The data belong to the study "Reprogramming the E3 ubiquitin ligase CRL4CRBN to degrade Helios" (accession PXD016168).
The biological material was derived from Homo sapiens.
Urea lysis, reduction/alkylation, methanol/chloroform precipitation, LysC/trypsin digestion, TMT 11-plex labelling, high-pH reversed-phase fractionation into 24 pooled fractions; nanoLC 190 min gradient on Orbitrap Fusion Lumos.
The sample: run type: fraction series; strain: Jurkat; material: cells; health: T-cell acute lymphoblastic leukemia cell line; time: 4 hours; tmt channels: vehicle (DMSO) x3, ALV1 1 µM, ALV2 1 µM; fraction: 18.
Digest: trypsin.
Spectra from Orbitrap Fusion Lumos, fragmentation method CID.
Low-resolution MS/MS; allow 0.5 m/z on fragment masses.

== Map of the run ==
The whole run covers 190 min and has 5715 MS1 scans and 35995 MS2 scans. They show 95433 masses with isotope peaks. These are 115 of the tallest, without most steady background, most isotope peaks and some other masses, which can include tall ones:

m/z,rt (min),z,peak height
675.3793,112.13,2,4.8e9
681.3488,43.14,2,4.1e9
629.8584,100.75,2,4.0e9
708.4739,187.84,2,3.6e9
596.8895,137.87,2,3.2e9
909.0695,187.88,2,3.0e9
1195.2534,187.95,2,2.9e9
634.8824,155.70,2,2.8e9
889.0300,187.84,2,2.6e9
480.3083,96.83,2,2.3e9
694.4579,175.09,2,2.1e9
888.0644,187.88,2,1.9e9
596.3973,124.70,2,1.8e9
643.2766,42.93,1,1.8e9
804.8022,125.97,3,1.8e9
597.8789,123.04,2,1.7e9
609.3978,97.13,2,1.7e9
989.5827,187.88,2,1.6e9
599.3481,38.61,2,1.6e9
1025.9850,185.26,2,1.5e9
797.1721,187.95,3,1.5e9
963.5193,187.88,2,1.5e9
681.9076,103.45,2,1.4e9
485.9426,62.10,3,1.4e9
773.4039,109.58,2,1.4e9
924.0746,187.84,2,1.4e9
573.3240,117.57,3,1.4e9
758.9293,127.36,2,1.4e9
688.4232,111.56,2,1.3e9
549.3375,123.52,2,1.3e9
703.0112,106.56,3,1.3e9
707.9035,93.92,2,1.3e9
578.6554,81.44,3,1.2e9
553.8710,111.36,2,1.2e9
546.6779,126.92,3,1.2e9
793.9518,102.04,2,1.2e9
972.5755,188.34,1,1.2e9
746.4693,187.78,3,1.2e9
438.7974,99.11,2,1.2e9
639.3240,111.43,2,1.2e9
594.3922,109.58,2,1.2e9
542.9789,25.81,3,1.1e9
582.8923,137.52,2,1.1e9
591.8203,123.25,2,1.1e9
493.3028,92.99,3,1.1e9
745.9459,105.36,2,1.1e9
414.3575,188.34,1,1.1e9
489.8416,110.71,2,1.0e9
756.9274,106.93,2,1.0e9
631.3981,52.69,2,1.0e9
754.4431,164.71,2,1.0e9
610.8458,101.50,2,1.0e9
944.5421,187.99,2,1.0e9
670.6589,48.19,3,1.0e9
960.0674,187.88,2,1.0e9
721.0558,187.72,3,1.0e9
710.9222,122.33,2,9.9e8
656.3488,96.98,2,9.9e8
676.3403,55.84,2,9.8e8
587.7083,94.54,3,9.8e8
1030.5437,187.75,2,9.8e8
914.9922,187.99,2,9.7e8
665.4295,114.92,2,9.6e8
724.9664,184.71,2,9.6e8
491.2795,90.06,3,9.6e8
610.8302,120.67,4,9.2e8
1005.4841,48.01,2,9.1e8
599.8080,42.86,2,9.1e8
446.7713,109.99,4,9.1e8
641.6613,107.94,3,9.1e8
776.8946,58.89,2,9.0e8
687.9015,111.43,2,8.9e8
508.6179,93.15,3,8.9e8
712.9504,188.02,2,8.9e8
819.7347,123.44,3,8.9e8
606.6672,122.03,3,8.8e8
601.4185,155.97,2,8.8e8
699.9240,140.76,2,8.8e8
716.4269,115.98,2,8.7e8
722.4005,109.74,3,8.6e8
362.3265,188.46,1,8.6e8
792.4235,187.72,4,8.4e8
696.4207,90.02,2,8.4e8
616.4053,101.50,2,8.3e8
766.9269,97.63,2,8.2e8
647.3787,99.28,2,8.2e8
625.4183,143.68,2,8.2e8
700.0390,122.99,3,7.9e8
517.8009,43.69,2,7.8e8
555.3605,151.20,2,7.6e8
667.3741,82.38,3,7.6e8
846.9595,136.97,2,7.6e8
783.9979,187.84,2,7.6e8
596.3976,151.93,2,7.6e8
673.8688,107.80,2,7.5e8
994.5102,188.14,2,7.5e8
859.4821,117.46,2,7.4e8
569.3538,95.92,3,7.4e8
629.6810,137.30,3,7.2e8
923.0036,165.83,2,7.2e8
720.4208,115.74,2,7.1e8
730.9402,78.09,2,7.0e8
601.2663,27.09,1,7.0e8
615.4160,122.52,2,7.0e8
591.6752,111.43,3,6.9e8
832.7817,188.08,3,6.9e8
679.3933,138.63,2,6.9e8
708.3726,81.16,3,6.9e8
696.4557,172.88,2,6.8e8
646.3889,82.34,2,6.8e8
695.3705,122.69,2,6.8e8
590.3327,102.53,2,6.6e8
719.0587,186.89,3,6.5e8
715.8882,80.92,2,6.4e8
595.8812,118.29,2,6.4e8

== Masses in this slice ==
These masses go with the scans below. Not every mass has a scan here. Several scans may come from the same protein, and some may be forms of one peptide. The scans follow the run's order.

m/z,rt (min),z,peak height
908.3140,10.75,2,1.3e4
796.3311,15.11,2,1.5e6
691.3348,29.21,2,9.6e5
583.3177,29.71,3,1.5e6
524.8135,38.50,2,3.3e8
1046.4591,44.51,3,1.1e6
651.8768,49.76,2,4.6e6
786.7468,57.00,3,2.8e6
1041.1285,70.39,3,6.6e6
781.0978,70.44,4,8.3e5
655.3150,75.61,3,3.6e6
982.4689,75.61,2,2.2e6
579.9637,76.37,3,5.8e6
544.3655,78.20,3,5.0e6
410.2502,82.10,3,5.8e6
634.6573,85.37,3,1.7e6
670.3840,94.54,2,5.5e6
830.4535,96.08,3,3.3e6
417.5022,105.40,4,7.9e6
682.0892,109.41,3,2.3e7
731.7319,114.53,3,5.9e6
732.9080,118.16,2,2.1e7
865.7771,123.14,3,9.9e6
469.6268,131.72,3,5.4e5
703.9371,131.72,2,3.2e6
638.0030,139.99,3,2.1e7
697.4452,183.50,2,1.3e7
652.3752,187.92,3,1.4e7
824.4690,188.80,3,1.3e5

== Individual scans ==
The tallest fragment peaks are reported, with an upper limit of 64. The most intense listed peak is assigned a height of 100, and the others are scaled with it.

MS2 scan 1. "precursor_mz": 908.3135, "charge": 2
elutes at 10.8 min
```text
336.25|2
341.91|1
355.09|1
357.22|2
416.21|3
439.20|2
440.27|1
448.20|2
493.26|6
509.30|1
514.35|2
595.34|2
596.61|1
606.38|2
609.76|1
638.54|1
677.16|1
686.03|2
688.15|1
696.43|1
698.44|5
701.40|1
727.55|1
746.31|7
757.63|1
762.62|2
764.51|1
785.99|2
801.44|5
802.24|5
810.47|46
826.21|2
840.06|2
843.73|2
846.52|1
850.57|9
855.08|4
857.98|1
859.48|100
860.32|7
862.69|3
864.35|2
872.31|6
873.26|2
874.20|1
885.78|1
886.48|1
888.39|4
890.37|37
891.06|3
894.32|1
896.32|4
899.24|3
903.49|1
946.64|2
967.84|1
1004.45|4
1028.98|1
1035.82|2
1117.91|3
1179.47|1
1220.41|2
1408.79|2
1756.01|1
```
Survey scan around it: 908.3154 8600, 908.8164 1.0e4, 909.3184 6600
What it could be: no reliable match

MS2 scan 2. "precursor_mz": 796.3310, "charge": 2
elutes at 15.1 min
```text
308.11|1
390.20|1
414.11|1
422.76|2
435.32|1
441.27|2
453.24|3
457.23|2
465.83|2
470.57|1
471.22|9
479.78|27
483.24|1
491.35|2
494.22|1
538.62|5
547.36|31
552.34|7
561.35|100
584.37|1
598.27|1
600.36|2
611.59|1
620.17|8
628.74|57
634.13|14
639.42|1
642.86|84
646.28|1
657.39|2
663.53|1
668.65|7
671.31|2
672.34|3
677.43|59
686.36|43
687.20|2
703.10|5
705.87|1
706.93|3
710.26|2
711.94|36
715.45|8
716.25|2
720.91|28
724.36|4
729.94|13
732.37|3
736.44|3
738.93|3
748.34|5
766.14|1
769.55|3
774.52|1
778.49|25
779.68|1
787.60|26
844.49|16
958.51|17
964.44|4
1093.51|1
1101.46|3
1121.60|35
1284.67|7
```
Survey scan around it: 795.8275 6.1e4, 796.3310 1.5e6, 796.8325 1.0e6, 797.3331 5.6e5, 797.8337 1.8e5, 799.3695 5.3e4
What it could be:
1) [+229.1629]-C[+57.0215]THSENYYSSD (confidence 99%)
Protein: Ribonuclease 3 (DROSHA, Q9NRR4)
Matched peaks:
422.76,b5++
453.24,y4-H2O
471.22,y4
479.78,b6++
491.35,b2
561.35,b7++
642.86,b8++
686.36,b9++
715.45,b4
716.25,b4 isotope
720.91,b10-H2O++
729.94,b10++
748.34,y6
787.60,prec-H2O++
844.49,b5
958.51,b6
964.44,y8
1101.46,y9
1121.60,b7
1284.67,b8

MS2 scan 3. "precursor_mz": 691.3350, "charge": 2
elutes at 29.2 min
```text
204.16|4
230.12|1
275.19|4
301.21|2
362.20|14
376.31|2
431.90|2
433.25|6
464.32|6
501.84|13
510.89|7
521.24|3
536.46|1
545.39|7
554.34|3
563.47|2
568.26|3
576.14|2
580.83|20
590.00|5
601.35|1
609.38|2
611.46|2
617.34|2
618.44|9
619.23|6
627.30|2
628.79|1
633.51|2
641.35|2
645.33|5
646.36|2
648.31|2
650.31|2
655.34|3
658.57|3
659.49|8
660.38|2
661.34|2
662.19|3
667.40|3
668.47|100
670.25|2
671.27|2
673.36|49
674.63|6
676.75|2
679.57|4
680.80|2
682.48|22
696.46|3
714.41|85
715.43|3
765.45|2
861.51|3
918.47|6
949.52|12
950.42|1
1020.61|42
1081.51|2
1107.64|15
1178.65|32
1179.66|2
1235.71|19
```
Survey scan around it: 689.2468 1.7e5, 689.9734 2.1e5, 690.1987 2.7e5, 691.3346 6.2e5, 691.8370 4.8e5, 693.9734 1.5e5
What it could be:
1) [+229.1629]-AYGM[+15.9949]PPSASAGQ (confidence 99%)
Protein: Adenosine deaminase (ADA, P00813)
Matched peaks:
204.16,y2
275.19,y3
362.20,y4
433.25,y5
464.32,b2
521.24,b3
617.34,y7
668.47,b4
682.48,prec-H2O++
696.46,y8-H2O
714.41,y8
715.43,y8 isotope
765.45,b5
861.51,y9
918.47,y10
949.52,b7
950.42,b7 isotope
1020.61,b8
1081.51,y11
1107.64,b9
1178.65,b10
1179.66,b10 isotope
1235.71,b11

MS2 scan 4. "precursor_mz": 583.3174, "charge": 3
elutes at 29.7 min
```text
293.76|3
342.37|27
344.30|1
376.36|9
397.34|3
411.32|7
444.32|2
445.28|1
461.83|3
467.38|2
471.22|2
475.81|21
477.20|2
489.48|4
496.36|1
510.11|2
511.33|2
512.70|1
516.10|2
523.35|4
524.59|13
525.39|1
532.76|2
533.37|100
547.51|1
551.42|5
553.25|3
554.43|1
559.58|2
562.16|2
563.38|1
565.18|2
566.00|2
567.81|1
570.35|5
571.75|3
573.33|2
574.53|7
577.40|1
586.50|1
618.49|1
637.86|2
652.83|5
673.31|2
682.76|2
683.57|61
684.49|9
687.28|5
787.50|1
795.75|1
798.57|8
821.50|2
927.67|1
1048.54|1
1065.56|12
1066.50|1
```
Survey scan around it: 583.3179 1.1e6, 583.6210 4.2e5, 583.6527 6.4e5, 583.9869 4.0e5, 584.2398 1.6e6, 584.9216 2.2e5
What it could be:
1) [+229.1629]-NPENHEDPPLK[+229.1629] (confidence 99%)
Protein: tRNA (guanine(37)-N(1))-methyltransferase (TRMT5, Q32P41)
Matched peaks:
293.76,y3++
342.37,y4++
376.36,y1
411.32,b5++
475.81,b6++
489.48,y2
524.59,b7-H2O++ or y7-NH3++
570.35,b3
683.57,y4
798.57,y5
821.50,b5
1065.56,b7
1066.50,b7 isotope

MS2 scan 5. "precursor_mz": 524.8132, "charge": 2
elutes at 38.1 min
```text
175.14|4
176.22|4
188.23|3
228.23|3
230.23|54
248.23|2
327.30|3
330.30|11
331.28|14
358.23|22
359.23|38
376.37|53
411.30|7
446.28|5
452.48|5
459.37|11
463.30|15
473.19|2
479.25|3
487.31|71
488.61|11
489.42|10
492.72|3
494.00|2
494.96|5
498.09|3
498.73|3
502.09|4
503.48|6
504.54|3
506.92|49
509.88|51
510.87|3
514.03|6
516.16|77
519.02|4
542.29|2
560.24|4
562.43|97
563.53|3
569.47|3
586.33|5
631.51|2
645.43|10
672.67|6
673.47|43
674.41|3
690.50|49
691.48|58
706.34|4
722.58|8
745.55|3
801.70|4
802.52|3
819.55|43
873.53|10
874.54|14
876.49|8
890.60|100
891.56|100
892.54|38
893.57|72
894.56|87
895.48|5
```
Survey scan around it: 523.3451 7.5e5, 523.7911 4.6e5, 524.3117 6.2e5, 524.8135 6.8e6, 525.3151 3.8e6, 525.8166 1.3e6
What it could be: not identified

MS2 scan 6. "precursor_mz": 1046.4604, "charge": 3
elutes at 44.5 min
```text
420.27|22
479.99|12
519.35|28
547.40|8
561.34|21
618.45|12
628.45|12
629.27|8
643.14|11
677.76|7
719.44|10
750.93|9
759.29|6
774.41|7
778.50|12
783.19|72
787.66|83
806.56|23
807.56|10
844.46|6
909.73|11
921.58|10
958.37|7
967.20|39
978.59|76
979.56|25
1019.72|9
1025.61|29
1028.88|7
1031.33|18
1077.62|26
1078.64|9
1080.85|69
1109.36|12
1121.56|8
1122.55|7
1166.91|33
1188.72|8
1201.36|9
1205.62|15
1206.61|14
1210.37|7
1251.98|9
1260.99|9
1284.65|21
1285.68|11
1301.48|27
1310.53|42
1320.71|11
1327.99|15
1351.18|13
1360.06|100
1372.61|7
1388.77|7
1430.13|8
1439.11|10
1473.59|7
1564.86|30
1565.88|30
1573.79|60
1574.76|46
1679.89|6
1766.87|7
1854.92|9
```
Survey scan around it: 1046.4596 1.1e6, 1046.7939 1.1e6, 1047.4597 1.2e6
Relative to scan 2, the neutral mass is about 1545.71 Da heavier. The peaks in common include that scan's b5, b6++, b7, b7++, b8 and b8++.
What it could be:
1) [+229.1629]-C[+57.0215]THSENYYSSDPM[+15.9949]DQVGDSTVVGTSR (confidence 99%)
Protein: Ribonuclease 3 (DROSHA, Q9NRR4)
Matched peaks:
420.27,y4
479.99,b6++
519.35,y5
561.34,b7++
618.45,y6
628.45,b3
643.14,b8++
719.44,y7
783.19,y15++
787.66,b11++
806.56,y8
807.56,y8 isotope
844.46,b5
909.73,b13++
921.58,y9
967.20,b14++
978.59,y10
979.56,y10 isotope
1031.33,b15++
1077.62,y11
1078.64,y11 isotope
1080.85,b16++
1109.36,b17++
1121.56,b7
1122.55,b7 isotope
1166.91,b18++
1188.72,y12-NH3
1205.62,y12
1206.61,y12 isotope
1210.37,b19++
1260.99,b20++
1284.65,b8
1285.68,b8 isotope
1310.53,b21++
1320.71,y13
1360.06,b22++
1439.11,b24++
1564.86,y15
1565.88,y15 isotope
1573.79,b11
1574.76,b11 isotope
1679.89,y16
1766.87,y17

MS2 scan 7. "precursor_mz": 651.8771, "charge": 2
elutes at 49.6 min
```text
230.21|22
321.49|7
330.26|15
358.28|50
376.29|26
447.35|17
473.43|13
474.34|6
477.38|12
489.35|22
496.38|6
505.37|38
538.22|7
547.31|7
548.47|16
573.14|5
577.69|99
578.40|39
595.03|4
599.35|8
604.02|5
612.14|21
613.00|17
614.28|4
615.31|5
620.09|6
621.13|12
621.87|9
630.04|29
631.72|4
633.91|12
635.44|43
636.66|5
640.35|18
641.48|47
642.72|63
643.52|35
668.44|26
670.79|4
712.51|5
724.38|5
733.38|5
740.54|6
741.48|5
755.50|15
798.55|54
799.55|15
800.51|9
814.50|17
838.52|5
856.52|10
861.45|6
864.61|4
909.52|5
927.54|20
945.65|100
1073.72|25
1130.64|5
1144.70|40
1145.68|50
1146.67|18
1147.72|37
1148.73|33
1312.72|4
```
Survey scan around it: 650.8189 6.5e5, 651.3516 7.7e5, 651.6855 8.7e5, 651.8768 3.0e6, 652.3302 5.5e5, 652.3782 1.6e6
What it could be:
1) [+229.1629]-QFYSTAK[+229.1629] (confidence 99%)
Protein: PMS1 protein homolog 1 (PMS1, P54277)
Matched peaks:
330.26,a1
358.28,b1
376.29,y1
447.35,y2
473.43,y6++
477.38,a2
505.37,b2
548.47,y3
635.44,y4
640.35,a3
642.72,prec-H2O++
668.44,b3
755.50,b4
798.55,y5
799.55,y5 isotope
838.52,b5-H2O
856.52,b5
909.52,b6-H2O
927.54,b6
945.65,y6

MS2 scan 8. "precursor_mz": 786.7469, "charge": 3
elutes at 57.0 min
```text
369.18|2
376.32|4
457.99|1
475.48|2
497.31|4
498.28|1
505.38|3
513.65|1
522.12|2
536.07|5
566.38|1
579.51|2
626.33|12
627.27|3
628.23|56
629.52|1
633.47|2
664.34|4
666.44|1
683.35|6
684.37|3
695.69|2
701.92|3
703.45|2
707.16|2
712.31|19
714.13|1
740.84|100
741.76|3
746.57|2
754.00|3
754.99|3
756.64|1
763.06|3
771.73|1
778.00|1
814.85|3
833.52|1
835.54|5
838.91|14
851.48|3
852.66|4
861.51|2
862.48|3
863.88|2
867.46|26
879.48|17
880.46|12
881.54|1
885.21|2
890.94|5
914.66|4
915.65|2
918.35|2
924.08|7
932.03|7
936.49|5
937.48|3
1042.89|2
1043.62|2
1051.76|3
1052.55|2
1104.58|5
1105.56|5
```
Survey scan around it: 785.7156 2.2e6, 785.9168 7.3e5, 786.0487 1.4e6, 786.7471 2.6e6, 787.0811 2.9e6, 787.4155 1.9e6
What it could be: no reliable match

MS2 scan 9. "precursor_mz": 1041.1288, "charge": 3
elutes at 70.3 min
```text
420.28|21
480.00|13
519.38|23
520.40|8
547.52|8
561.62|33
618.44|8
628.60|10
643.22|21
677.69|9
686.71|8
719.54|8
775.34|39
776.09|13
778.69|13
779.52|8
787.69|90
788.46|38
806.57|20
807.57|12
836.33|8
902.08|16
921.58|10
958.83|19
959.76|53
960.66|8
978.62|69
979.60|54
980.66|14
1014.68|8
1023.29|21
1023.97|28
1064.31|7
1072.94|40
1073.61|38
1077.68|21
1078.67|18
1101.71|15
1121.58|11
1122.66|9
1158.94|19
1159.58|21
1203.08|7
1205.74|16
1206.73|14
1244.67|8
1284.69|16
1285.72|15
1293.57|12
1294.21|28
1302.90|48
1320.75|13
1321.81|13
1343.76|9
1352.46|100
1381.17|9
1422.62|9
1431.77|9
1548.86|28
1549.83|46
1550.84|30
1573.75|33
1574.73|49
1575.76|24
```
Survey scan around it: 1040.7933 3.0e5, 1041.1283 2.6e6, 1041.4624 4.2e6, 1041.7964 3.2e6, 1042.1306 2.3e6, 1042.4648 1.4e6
Against scan 6, this peptide measures about 15.99 Da lighter. Shared peaks include that scan's y6, y7, y8, y9, y10, y11, y12 and y13. Moved by the same mass, divided by the ion's charge: that scan's b15++ to 1023.29, b16++ to 1072.94, b18++ to 1158.94, y15 to 1548.86, y15++ to 775.34.
What it could be:
1) [+229.1629]-C[+57.0215]THSENYYSSDPMDQVGDSTVVGTSR (confidence 99%)
Protein: Ribonuclease 3 (DROSHA, Q9NRR4)
Matched peaks:
420.28,y4
480.00,b6++
519.38,y5
520.40,y5 isotope
561.62,b7++
618.44,y6
643.22,b8++
686.71,b9++
719.54,y7
775.34,y15++
787.69,b11++
806.57,y8
807.57,y8 isotope
921.58,y9
978.62,y10
979.60,y10 isotope
1023.29,b15++
1064.31,b16-NH3++
1072.94,b16++
1073.61,y20-H2O++
1077.68,y11
1121.58,b7
1122.66,b7 isotope
1158.94,b18++
1205.74,y12
1206.73,y12 isotope
1284.69,b8
1285.72,b8 isotope
1320.75,y13
1321.81,y13 isotope
1548.86,y15
1573.75,b11

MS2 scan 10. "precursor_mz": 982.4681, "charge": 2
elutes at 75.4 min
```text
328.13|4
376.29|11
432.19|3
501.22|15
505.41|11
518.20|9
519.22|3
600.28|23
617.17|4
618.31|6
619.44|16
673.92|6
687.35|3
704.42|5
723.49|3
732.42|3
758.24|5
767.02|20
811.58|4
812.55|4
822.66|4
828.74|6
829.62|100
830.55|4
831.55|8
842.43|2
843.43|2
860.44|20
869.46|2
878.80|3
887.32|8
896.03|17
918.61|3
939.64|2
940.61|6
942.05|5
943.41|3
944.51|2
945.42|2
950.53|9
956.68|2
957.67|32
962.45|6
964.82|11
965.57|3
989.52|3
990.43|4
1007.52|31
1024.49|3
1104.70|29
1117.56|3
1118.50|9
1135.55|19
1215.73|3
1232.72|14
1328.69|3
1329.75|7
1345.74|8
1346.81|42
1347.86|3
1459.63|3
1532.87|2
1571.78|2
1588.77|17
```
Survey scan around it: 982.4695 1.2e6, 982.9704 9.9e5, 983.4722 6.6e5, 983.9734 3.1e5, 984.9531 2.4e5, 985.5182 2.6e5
What it could be:
1) [+42.0106]-MEESVNQM[+15.9949]QPLNEK[+229.1629] (confidence 99%)
Protein: RNA-binding protein RO60 (RO60, P10155)
Matched peaks:
376.29,y1
432.19,b3
501.22,b4-H2O
505.41,y2
600.28,b5-H2O
618.31,b5
619.44,y3
673.92,y9++
704.42,a6
723.49,y10++
732.42,b6
767.02,y11++
811.58,y5-H2O
829.62,y5
830.55,y5 isotope
831.55,y12++
842.43,b7-H2O
843.43,b7-NH3
860.44,b7
896.03,y13++
939.64,y6-H2O
940.61,y6-NH3
957.67,y6
989.52,b8-H2O
990.43,b8-NH3
1007.52,b8
1104.70,y7
1117.56,b9-H2O
1118.50,b9-NH3
1135.55,b9
1215.73,y8-NH3
1232.72,y8
1329.75,y9-NH3
1345.74,b11
1346.81,y9
1347.86,y9 isotope
1459.63,b12
1532.87,y11
1571.78,b13-NH3
1588.77,b13

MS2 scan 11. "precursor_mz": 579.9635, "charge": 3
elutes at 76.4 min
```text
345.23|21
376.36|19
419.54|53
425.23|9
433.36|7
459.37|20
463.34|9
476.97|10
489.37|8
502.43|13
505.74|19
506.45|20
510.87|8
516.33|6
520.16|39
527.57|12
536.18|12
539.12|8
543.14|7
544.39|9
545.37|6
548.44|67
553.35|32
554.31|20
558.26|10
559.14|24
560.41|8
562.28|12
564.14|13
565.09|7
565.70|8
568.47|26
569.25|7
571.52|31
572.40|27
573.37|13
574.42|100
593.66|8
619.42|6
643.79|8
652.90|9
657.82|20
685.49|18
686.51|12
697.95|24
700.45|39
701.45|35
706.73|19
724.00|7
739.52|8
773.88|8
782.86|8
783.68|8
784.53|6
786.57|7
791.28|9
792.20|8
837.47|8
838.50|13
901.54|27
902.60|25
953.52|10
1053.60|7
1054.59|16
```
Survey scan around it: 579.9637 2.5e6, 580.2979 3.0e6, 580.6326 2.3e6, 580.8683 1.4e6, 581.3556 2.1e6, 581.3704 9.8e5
What it could be:
1) [+229.1629]-N[+0.9840]NILTDHFQYSR (confidence 65%)
2) [+229.1629]-NN[+0.9840]ILTDHFQYSR (confidence 35%)
Same sequence; the site is what is uncertain.
Protein: Solute carrier family 35 member E1 (SLC35E1, Q96K37)
Matched peaks (best match):
345.23,b1
419.54,y6++
425.23,y3
459.37,b2
476.97,y7++
510.87,b7-H2O++
520.16,b7++
527.57,y8++
544.39,a3
553.35,y4
574.42,prec-H2O+++
593.66,b8++
685.49,b4
700.45,y5
786.57,b5
837.47,y6
901.54,b6
1053.60,y8

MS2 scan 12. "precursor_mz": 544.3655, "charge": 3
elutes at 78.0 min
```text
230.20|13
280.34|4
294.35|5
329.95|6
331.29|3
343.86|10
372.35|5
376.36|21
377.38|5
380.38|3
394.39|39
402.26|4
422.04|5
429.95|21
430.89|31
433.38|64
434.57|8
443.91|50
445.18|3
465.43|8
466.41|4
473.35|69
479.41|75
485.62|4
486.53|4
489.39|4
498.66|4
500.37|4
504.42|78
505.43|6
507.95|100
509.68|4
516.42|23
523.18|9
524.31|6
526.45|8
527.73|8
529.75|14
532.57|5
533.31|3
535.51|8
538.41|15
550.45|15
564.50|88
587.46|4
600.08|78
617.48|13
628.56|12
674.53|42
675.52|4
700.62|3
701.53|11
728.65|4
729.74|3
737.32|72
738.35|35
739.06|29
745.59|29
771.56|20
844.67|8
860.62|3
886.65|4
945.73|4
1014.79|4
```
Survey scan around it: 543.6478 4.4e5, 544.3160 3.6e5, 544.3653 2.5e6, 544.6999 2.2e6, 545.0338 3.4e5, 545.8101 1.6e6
What it could be:
1) [+229.1629]-K[+229.1629]NSILLQK[+229.1629] (confidence 98%)
Protein: Potassium/sodium hyperpolarization-activated cyclic nucleotide-gated channel 1 (HCN1, O60741)
Matched peaks:
294.35,b1++
376.36,y1
377.38,y1 isotope
504.42,y2
505.43,y2 isotope
507.95,b5++
523.18,y7++
538.41,prec-H2O+++
564.50,b6++
587.46,b1
617.48,y3
628.56,b7++
701.53,b2
771.56,b3-NH3
1014.79,b5

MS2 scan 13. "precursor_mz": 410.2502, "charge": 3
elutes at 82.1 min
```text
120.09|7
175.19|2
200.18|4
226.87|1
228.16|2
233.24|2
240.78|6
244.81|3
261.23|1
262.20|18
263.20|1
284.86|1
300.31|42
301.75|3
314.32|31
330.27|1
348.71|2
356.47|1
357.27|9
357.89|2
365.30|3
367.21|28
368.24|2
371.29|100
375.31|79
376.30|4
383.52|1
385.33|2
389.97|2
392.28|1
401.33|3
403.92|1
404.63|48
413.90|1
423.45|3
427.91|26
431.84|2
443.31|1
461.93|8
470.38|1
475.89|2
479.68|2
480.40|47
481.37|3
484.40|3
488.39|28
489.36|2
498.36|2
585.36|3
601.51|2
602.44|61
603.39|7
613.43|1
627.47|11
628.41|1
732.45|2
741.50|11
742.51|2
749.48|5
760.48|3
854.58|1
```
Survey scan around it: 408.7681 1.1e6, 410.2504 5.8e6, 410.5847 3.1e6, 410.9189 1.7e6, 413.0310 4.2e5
What it could be:
1) [+229.1629]-HLFNIISR (confidence 99%)
Protein: Ubiquitin carboxyl-terminal hydrolase 1 (USP1, O94782)
Matched peaks:
120.09,F immonium
240.78,b2++
244.81,y4++
262.20,y2
301.75,y5++
314.32,b3++
357.27,y3-H2O
367.21,b1
368.24,b1 isotope
371.29,b4++
375.31,y3
376.30,y3 isotope
404.63,prec-H2O+++
427.91,b5++
431.84,y7++
480.40,b2
481.37,b2 isotope
484.40,b6++
488.39,y4
489.36,y4 isotope
585.36,y5-NH3
602.44,y5
603.39,y5 isotope
627.47,b3
628.41,b3 isotope
732.45,y6-NH3
741.50,b4
742.51,b4 isotope
749.48,y6
854.58,b5

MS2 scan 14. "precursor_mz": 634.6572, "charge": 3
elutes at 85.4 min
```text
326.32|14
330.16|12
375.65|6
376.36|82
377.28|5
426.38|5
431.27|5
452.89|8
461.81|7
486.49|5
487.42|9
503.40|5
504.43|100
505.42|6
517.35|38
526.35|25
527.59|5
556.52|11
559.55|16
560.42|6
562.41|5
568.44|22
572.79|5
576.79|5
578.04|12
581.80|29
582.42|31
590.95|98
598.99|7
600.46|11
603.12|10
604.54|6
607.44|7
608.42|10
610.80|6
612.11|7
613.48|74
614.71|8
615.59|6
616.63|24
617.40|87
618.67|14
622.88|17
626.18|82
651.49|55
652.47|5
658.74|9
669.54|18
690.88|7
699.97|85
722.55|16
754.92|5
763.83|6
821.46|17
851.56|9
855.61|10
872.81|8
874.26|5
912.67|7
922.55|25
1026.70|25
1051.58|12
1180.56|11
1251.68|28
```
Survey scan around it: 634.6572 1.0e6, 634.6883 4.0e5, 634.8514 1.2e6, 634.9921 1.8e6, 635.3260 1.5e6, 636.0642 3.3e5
What it could be:
1) [+229.1629]-SIEDM[+15.9949]TEEAFQK[+229.1629] (confidence 99%)
Protein: Insulin-degrading enzyme (IDE, P14735)
Matched peaks:
326.32,y3++
376.36,y1
377.28,y1 isotope
426.38,y5++
452.89,b6-H2O++
461.81,b6++
486.49,y2-H2O
487.42,y2-NH3
504.43,y2
505.42,y2 isotope
517.35,b7-H2O++
526.35,b7++
559.55,b3
560.42,b3 isotope
581.80,b8-H2O++
590.95,b8++
617.40,b9-H2O++
626.18,b9++
651.49,y3
652.47,y3 isotope
690.88,b10-H2O++
699.97,b10++
722.55,y4
754.92,b11-H2O++
821.46,b5
851.56,y5
922.55,b6
1051.58,b7
1180.56,b8
1251.68,b9

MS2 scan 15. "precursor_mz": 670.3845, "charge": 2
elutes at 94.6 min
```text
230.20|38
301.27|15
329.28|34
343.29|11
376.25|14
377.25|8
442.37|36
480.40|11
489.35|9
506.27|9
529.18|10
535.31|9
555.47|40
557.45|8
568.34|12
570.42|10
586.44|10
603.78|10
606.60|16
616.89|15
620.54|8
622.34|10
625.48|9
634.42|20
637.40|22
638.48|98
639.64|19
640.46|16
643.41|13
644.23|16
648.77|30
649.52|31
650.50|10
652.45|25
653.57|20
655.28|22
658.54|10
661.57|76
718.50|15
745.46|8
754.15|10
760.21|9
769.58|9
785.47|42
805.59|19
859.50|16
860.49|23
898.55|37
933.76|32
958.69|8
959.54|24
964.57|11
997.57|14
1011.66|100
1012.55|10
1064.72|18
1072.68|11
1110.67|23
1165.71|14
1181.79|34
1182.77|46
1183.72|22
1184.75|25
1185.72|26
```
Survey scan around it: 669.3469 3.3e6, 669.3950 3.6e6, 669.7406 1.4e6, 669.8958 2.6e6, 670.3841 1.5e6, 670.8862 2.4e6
What it could be:
1) [+229.1629]-VLIYSQMTR (confidence 99%)
Protein: Chromatin-remodeling ATPase INO80 (INO80, Q9ULG1)
Matched peaks:
301.27,a1
329.28,b1
442.37,b2
535.31,y4
555.47,b3
622.34,y5
661.57,prec-H2O++
718.50,b4
785.47,y6
805.59,b5
898.55,y7
933.76,b6
1011.66,y8
1012.55,y8 isotope
1064.72,b7
1165.71,b8

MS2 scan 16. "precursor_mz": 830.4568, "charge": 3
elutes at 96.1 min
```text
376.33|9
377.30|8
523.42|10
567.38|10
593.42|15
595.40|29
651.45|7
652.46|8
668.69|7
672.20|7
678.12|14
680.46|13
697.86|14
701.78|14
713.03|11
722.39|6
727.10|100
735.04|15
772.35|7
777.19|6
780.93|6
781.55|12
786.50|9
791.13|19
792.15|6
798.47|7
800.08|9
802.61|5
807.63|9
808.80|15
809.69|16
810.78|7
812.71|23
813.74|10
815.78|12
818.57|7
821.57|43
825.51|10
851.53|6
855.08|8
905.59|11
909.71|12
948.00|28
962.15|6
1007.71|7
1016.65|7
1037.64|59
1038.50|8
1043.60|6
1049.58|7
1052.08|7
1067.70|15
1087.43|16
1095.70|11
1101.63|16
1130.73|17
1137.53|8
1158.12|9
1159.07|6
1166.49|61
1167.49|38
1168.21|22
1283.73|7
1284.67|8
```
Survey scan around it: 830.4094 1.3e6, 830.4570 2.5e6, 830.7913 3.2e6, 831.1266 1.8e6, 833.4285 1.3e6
What it could be:
1) [+229.1629]-SSYLTGAWK[+229.1629]PDTEHAVIR (confidence 99%)
Protein: Adenosine deaminase (ADA, P00813)
Matched peaks:
376.33,a2
567.38,b3
595.40,y5
652.46,a4
678.12,b14+++
680.46,b4
697.86,y10++
727.10,b9++
735.04,b16+++
781.55,b5
791.13,y11++
807.63,y7-H2O
825.51,y7
855.08,y13++
905.59,y14++
909.71,b7
948.00,b13++
962.15,y15++
1007.71,b14-H2O++
1016.65,b14++
1037.64,y9
1038.50,y9 isotope
1052.08,b15++
1067.70,a8
1087.43,y17++
1095.70,b8
1101.63,b16++
1158.12,b17++

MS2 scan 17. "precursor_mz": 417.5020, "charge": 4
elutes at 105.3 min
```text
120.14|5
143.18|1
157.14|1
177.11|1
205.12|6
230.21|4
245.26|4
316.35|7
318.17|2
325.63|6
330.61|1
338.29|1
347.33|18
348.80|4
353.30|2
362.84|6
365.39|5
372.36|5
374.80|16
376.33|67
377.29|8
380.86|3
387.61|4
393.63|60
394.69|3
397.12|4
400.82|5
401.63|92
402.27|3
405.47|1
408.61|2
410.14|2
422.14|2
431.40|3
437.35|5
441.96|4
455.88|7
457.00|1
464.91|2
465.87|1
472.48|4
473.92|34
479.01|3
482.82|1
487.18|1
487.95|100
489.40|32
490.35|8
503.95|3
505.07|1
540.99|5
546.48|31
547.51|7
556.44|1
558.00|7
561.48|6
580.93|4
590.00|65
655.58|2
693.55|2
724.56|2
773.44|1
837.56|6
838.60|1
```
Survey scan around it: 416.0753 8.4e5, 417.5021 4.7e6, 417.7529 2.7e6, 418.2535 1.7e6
What it could be:
1) [+229.1629]-M[+15.9949]LPHLHFGLK[+229.1629] (confidence 99%)
Protein: Lysine--tRNA ligase (KARS1, Q15046)
Matched peaks:
120.14,F immonium
245.26,y2++
347.33,y4++
362.84,b4++
374.80,b7+++
376.33,y1
393.63,y8+++ or b8+++
487.95,b6++
489.40,y2
540.99,y7++
546.48,y3
547.51,y3 isotope
561.48,b7++
837.56,b5
838.60,b5 isotope

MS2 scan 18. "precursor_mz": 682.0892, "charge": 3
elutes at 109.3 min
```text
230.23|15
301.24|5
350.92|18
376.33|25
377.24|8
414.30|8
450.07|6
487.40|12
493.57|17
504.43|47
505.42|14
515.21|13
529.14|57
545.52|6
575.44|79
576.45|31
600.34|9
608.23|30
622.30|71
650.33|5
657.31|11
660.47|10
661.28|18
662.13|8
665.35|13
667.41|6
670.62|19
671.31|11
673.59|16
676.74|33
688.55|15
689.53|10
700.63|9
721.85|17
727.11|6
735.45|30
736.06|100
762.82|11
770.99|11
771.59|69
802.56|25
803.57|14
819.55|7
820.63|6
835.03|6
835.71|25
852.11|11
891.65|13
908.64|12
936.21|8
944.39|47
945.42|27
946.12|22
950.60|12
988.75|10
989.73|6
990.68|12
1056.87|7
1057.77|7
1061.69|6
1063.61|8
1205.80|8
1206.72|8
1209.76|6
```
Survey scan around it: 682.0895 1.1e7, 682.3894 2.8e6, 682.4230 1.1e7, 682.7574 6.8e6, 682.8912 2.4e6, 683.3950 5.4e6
What it could be:
1) [+229.1629]-IK[+229.1629]PTSAWNLAQK[+229.1629] (confidence 99%)
Protein: PMS1 protein homolog 1 (PMS1, P54277)
Matched peaks:
350.92,b2++
376.33,y1
377.24,y1 isotope
450.07,b4++
487.40,y2-NH3
493.57,b5++
504.43,y2
505.42,y2 isotope
529.14,b6++
575.44,y3
576.45,y3 isotope
622.30,b7++
688.55,y4
700.63,b2
735.45,b9++
770.99,b10++
802.56,y5
803.57,y5 isotope
835.03,b11++
988.75,y6
989.73,y6 isotope
1056.87,b6

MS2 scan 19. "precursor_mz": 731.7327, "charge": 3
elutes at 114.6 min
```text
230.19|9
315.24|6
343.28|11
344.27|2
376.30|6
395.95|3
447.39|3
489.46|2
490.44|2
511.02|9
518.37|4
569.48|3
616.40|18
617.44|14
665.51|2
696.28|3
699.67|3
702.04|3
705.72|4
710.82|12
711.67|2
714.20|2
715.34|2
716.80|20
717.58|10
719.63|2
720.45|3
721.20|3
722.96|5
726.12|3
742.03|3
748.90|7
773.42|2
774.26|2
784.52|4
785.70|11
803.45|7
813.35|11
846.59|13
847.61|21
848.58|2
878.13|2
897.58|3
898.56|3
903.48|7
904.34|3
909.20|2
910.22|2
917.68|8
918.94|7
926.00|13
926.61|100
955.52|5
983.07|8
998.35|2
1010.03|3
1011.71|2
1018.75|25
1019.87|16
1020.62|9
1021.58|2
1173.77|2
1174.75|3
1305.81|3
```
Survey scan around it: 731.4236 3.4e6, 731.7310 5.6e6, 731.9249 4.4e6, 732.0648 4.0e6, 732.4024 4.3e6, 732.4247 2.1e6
What it could be:
1) [+229.1629]-LPETNLFETEET[+27.9949]RK[+229.1629] (confidence 75%)
2) [+229.1629]-LPETNLFET[+27.9949]EETRK[+229.1629] (confidence 10%)
3) other (confidence 15%)
Same sequence; the site is what is uncertain.
Protein: Lysine--tRNA ligase (KARS1, Q15046)
Matched peaks (best match):
315.24,a1
343.28,b1
376.30,y1
395.95,y4++
511.02,y6++
569.48,b3
705.72,y9++
784.52,b5
813.35,y11++
897.58,b6
926.00,y13++
1020.62,y6
1021.58,y6 isotope
1173.77,b8

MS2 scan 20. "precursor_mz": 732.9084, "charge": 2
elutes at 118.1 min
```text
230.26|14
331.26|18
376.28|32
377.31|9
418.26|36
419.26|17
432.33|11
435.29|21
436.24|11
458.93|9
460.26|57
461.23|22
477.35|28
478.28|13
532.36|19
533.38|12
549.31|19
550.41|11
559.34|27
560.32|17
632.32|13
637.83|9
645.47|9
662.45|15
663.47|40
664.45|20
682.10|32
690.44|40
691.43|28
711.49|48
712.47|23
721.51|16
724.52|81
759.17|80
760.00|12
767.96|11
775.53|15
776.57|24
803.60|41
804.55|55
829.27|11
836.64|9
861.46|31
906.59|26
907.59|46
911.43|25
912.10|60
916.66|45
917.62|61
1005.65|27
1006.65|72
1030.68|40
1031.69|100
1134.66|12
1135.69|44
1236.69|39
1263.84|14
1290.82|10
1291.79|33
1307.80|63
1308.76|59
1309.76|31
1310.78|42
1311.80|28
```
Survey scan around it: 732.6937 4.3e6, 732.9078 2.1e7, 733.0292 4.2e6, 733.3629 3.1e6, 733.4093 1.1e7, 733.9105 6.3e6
What it could be:
1) [+229.1629]-TEVMLLNPYR (confidence 99%)
Protein: PMS1 protein homolog 1 (PMS1, P54277)
Matched peaks:
331.26,b1
432.33,a2
435.29,y3
460.26,b2
461.23,b2 isotope
532.36,y4-NH3
549.31,y4
559.34,b3
645.47,y5-NH3
662.45,y5
690.44,b4
775.53,y6
803.60,b5
906.59,y7
916.66,b6
1005.65,y8
1030.68,b7
1134.66,y9
1290.82,b9

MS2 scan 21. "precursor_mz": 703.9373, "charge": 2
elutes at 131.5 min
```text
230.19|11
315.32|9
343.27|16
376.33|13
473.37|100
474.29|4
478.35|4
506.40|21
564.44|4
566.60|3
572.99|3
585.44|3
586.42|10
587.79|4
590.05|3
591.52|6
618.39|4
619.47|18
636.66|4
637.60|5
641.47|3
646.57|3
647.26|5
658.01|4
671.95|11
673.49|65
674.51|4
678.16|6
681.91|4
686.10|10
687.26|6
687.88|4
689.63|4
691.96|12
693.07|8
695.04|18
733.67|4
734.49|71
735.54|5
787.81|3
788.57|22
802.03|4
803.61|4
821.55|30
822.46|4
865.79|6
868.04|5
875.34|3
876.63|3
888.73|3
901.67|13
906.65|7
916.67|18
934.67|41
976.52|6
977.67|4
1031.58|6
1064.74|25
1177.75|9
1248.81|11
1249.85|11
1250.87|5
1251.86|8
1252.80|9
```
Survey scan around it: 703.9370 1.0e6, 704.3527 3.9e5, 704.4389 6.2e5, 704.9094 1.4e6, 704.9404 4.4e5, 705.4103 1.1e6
What it could be:
1) [+229.1629]-LYIDSIPK[+229.1629] (confidence 99%)
Protein: Treslin (TICRR, Q7Z2Z1)
Matched peaks:
315.32,a1
343.27,b1
376.33,y1
473.37,y2
474.29,y2 isotope
478.35,a2
506.40,b2
586.42,y3
591.52,a3
619.47,b3
673.49,y4
674.51,y4 isotope
695.04,prec-H2O++
734.49,b4
735.54,b4 isotope
788.57,y5
803.61,b5-H2O
821.55,b5
822.46,b5 isotope
901.67,y6
906.65,a6
916.67,b6-H2O
934.67,b6
1031.58,b7
1064.74,y7

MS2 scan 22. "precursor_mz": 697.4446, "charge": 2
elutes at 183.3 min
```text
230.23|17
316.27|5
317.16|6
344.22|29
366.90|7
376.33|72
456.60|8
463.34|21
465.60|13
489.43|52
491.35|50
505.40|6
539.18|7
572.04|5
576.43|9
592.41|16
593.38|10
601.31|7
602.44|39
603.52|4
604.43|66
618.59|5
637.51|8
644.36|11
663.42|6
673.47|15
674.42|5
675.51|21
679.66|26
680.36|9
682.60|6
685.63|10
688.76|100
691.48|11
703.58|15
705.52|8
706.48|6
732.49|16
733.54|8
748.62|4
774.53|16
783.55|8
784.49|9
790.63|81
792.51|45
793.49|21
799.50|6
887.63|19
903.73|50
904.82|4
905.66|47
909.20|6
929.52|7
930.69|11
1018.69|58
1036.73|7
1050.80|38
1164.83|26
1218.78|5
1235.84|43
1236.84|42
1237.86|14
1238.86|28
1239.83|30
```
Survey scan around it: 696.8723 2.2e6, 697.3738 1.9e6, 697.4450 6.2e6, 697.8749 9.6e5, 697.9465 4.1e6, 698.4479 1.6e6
What it could be:
1) [+229.1629]-NFLSTLIK[+229.1629] (confidence 99%)
Protein: Transcription initiation factor TFIID subunit 4 (TAF4, O00268)
Matched peaks:
316.27,a1
344.22,b1
376.33,y1
463.34,a2
489.43,y2
491.35,b2
576.43,a3
602.44,y3
603.52,y3 isotope
604.43,b3
663.42,a4
673.47,b4-H2O
685.63,y4-H2O
688.76,prec-H2O++
691.48,b4
703.58,y4
774.53,b5-H2O
790.63,y5
792.51,b5
793.49,b5 isotope
887.63,b6-H2O
903.73,y6
904.82,y6 isotope
905.66,b6
1018.69,b7
1050.80,y7

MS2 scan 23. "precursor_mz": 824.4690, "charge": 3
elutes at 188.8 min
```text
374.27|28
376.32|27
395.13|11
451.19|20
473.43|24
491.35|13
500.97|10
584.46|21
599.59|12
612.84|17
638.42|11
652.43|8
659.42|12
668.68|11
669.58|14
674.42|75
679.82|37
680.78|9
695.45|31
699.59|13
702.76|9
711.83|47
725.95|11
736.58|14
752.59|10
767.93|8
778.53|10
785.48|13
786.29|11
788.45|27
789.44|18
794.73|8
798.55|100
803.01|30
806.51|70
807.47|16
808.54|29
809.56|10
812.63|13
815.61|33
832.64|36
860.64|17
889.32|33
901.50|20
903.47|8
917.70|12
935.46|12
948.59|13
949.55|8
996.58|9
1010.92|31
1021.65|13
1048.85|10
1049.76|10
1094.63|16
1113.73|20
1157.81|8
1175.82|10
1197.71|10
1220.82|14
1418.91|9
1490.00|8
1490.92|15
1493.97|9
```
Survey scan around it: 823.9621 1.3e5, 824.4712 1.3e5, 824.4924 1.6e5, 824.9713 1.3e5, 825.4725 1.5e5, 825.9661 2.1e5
What it could be:
1) [+229.1629]-GIALPANTAEGLLNVIGM[+15.9949]DK[+229.1629] (confidence 99%)
Protein: Adenosine deaminase (ADA, P00813)
Matched peaks:
376.32,y1
473.43,y2-H2O
491.35,y2
584.46,b4 or b10++
612.84,b11++
638.42,y3
669.58,b12++
695.45,y4
725.95,b13++
752.59,b6
808.54,y5
809.56,y5 isotope
832.64,b15++
860.64,y14++
889.32,b16++
917.70,b17++
1021.65,y7
1048.85,b19++

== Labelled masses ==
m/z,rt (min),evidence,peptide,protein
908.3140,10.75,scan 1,not assigned,-
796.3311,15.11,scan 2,[+229.1629]-C[+57.0215]THSENYYSSD,DROSHA
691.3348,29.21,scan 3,[+229.1629]-AYGM[+15.9949]PPSASAGQ,ADA
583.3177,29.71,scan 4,[+229.1629]-NPENHEDPPLK[+229.1629],TRMT5
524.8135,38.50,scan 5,not assigned,-
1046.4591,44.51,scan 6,[+229.1629]-C[+57.0215]THSENYYSSDPM[+15.9949]DQVGDSTVVGTSR,DROSHA
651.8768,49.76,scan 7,[+229.1629]-QFYSTAK[+229.1629],PMS1
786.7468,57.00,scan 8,not assigned,-
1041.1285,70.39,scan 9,[+229.1629]-C[+57.0215]THSENYYSSDPMDQVGDSTVVGTSR,DROSHA
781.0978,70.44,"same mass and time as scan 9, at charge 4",[+229.1629]-C[+57.0215]THSENYYSSDPMDQVGDSTVVGTSR,DROSHA
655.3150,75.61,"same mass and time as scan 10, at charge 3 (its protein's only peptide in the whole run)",[+42.0106]-MEESVNQM[+15.9949]QPLNEK[+229.1629],RO60 (rests on one peptide)
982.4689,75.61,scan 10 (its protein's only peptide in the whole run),[+42.0106]-MEESVNQM[+15.9949]QPLNEK[+229.1629],RO60 (rests on one peptide)
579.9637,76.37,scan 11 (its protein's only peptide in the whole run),[+229.1629]-N[+0.9840]NILTDHFQYSR (site uncertain),SLC35E1 (rests on one peptide)
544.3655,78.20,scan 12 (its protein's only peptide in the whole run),[+229.1629]-K[+229.1629]NSILLQK[+229.1629],HCN1 (rests on one peptide)
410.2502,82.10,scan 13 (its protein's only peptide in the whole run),[+229.1629]-HLFNIISR,USP1 (rests on one peptide)
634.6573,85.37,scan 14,[+229.1629]-SIEDM[+15.9949]TEEAFQK[+229.1629],IDE
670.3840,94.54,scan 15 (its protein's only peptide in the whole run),[+229.1629]-VLIYSQMTR,INO80 (rests on one peptide)
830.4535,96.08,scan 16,[+229.1629]-SSYLTGAWK[+229.1629]PDTEHAVIR,ADA
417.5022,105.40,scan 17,[+229.1629]-M[+15.9949]LPHLHFGLK[+229.1629],KARS1
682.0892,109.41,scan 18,[+229.1629]-IK[+229.1629]PTSAWNLAQK[+229.1629],PMS1
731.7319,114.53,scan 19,[+229.1629]-LPETNLFETEET[+27.9949]RK[+229.1629] (site uncertain),KARS1
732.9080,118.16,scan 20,[+229.1629]-TEVMLLNPYR,PMS1
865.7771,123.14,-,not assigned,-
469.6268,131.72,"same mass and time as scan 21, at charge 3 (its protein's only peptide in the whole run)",[+229.1629]-LYIDSIPK[+229.1629],TICRR (rests on one peptide)
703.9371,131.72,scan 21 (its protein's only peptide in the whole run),[+229.1629]-LYIDSIPK[+229.1629],TICRR (rests on one peptide)
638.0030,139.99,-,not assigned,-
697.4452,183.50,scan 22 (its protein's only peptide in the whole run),[+229.1629]-NFLSTLIK[+229.1629],TAF4 (rests on one peptide)
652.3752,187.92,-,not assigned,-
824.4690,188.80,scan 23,[+229.1629]-GIALPANTAEGLLNVIGM[+15.9949]DK[+229.1629],ADA

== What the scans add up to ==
- Scans 2, 6 and 9: 2 peptides of Ribonuclease 3 (DROSHA, Q9NRR4). These scans cover residues 415-440 of its 1374 residues.
- Scans 3, 16 and 23: 3 peptides of Adenosine deaminase (ADA, P00813). These scans cover residues 35-54, 265-282 and 350-361 of its 363 residues.
- Scans 7, 18 and 20: 3 peptides of PMS1 protein homolog 1 (PMS1, P54277). These scans cover residues 157-163, 654-665 and 742-751 of its 932 residues.
- Scans 17 and 19: 2 peptides of Lysine--tRNA ligase (KARS1, Q15046). These scans cover residues 212-221 and 408-421 of its 597 residues.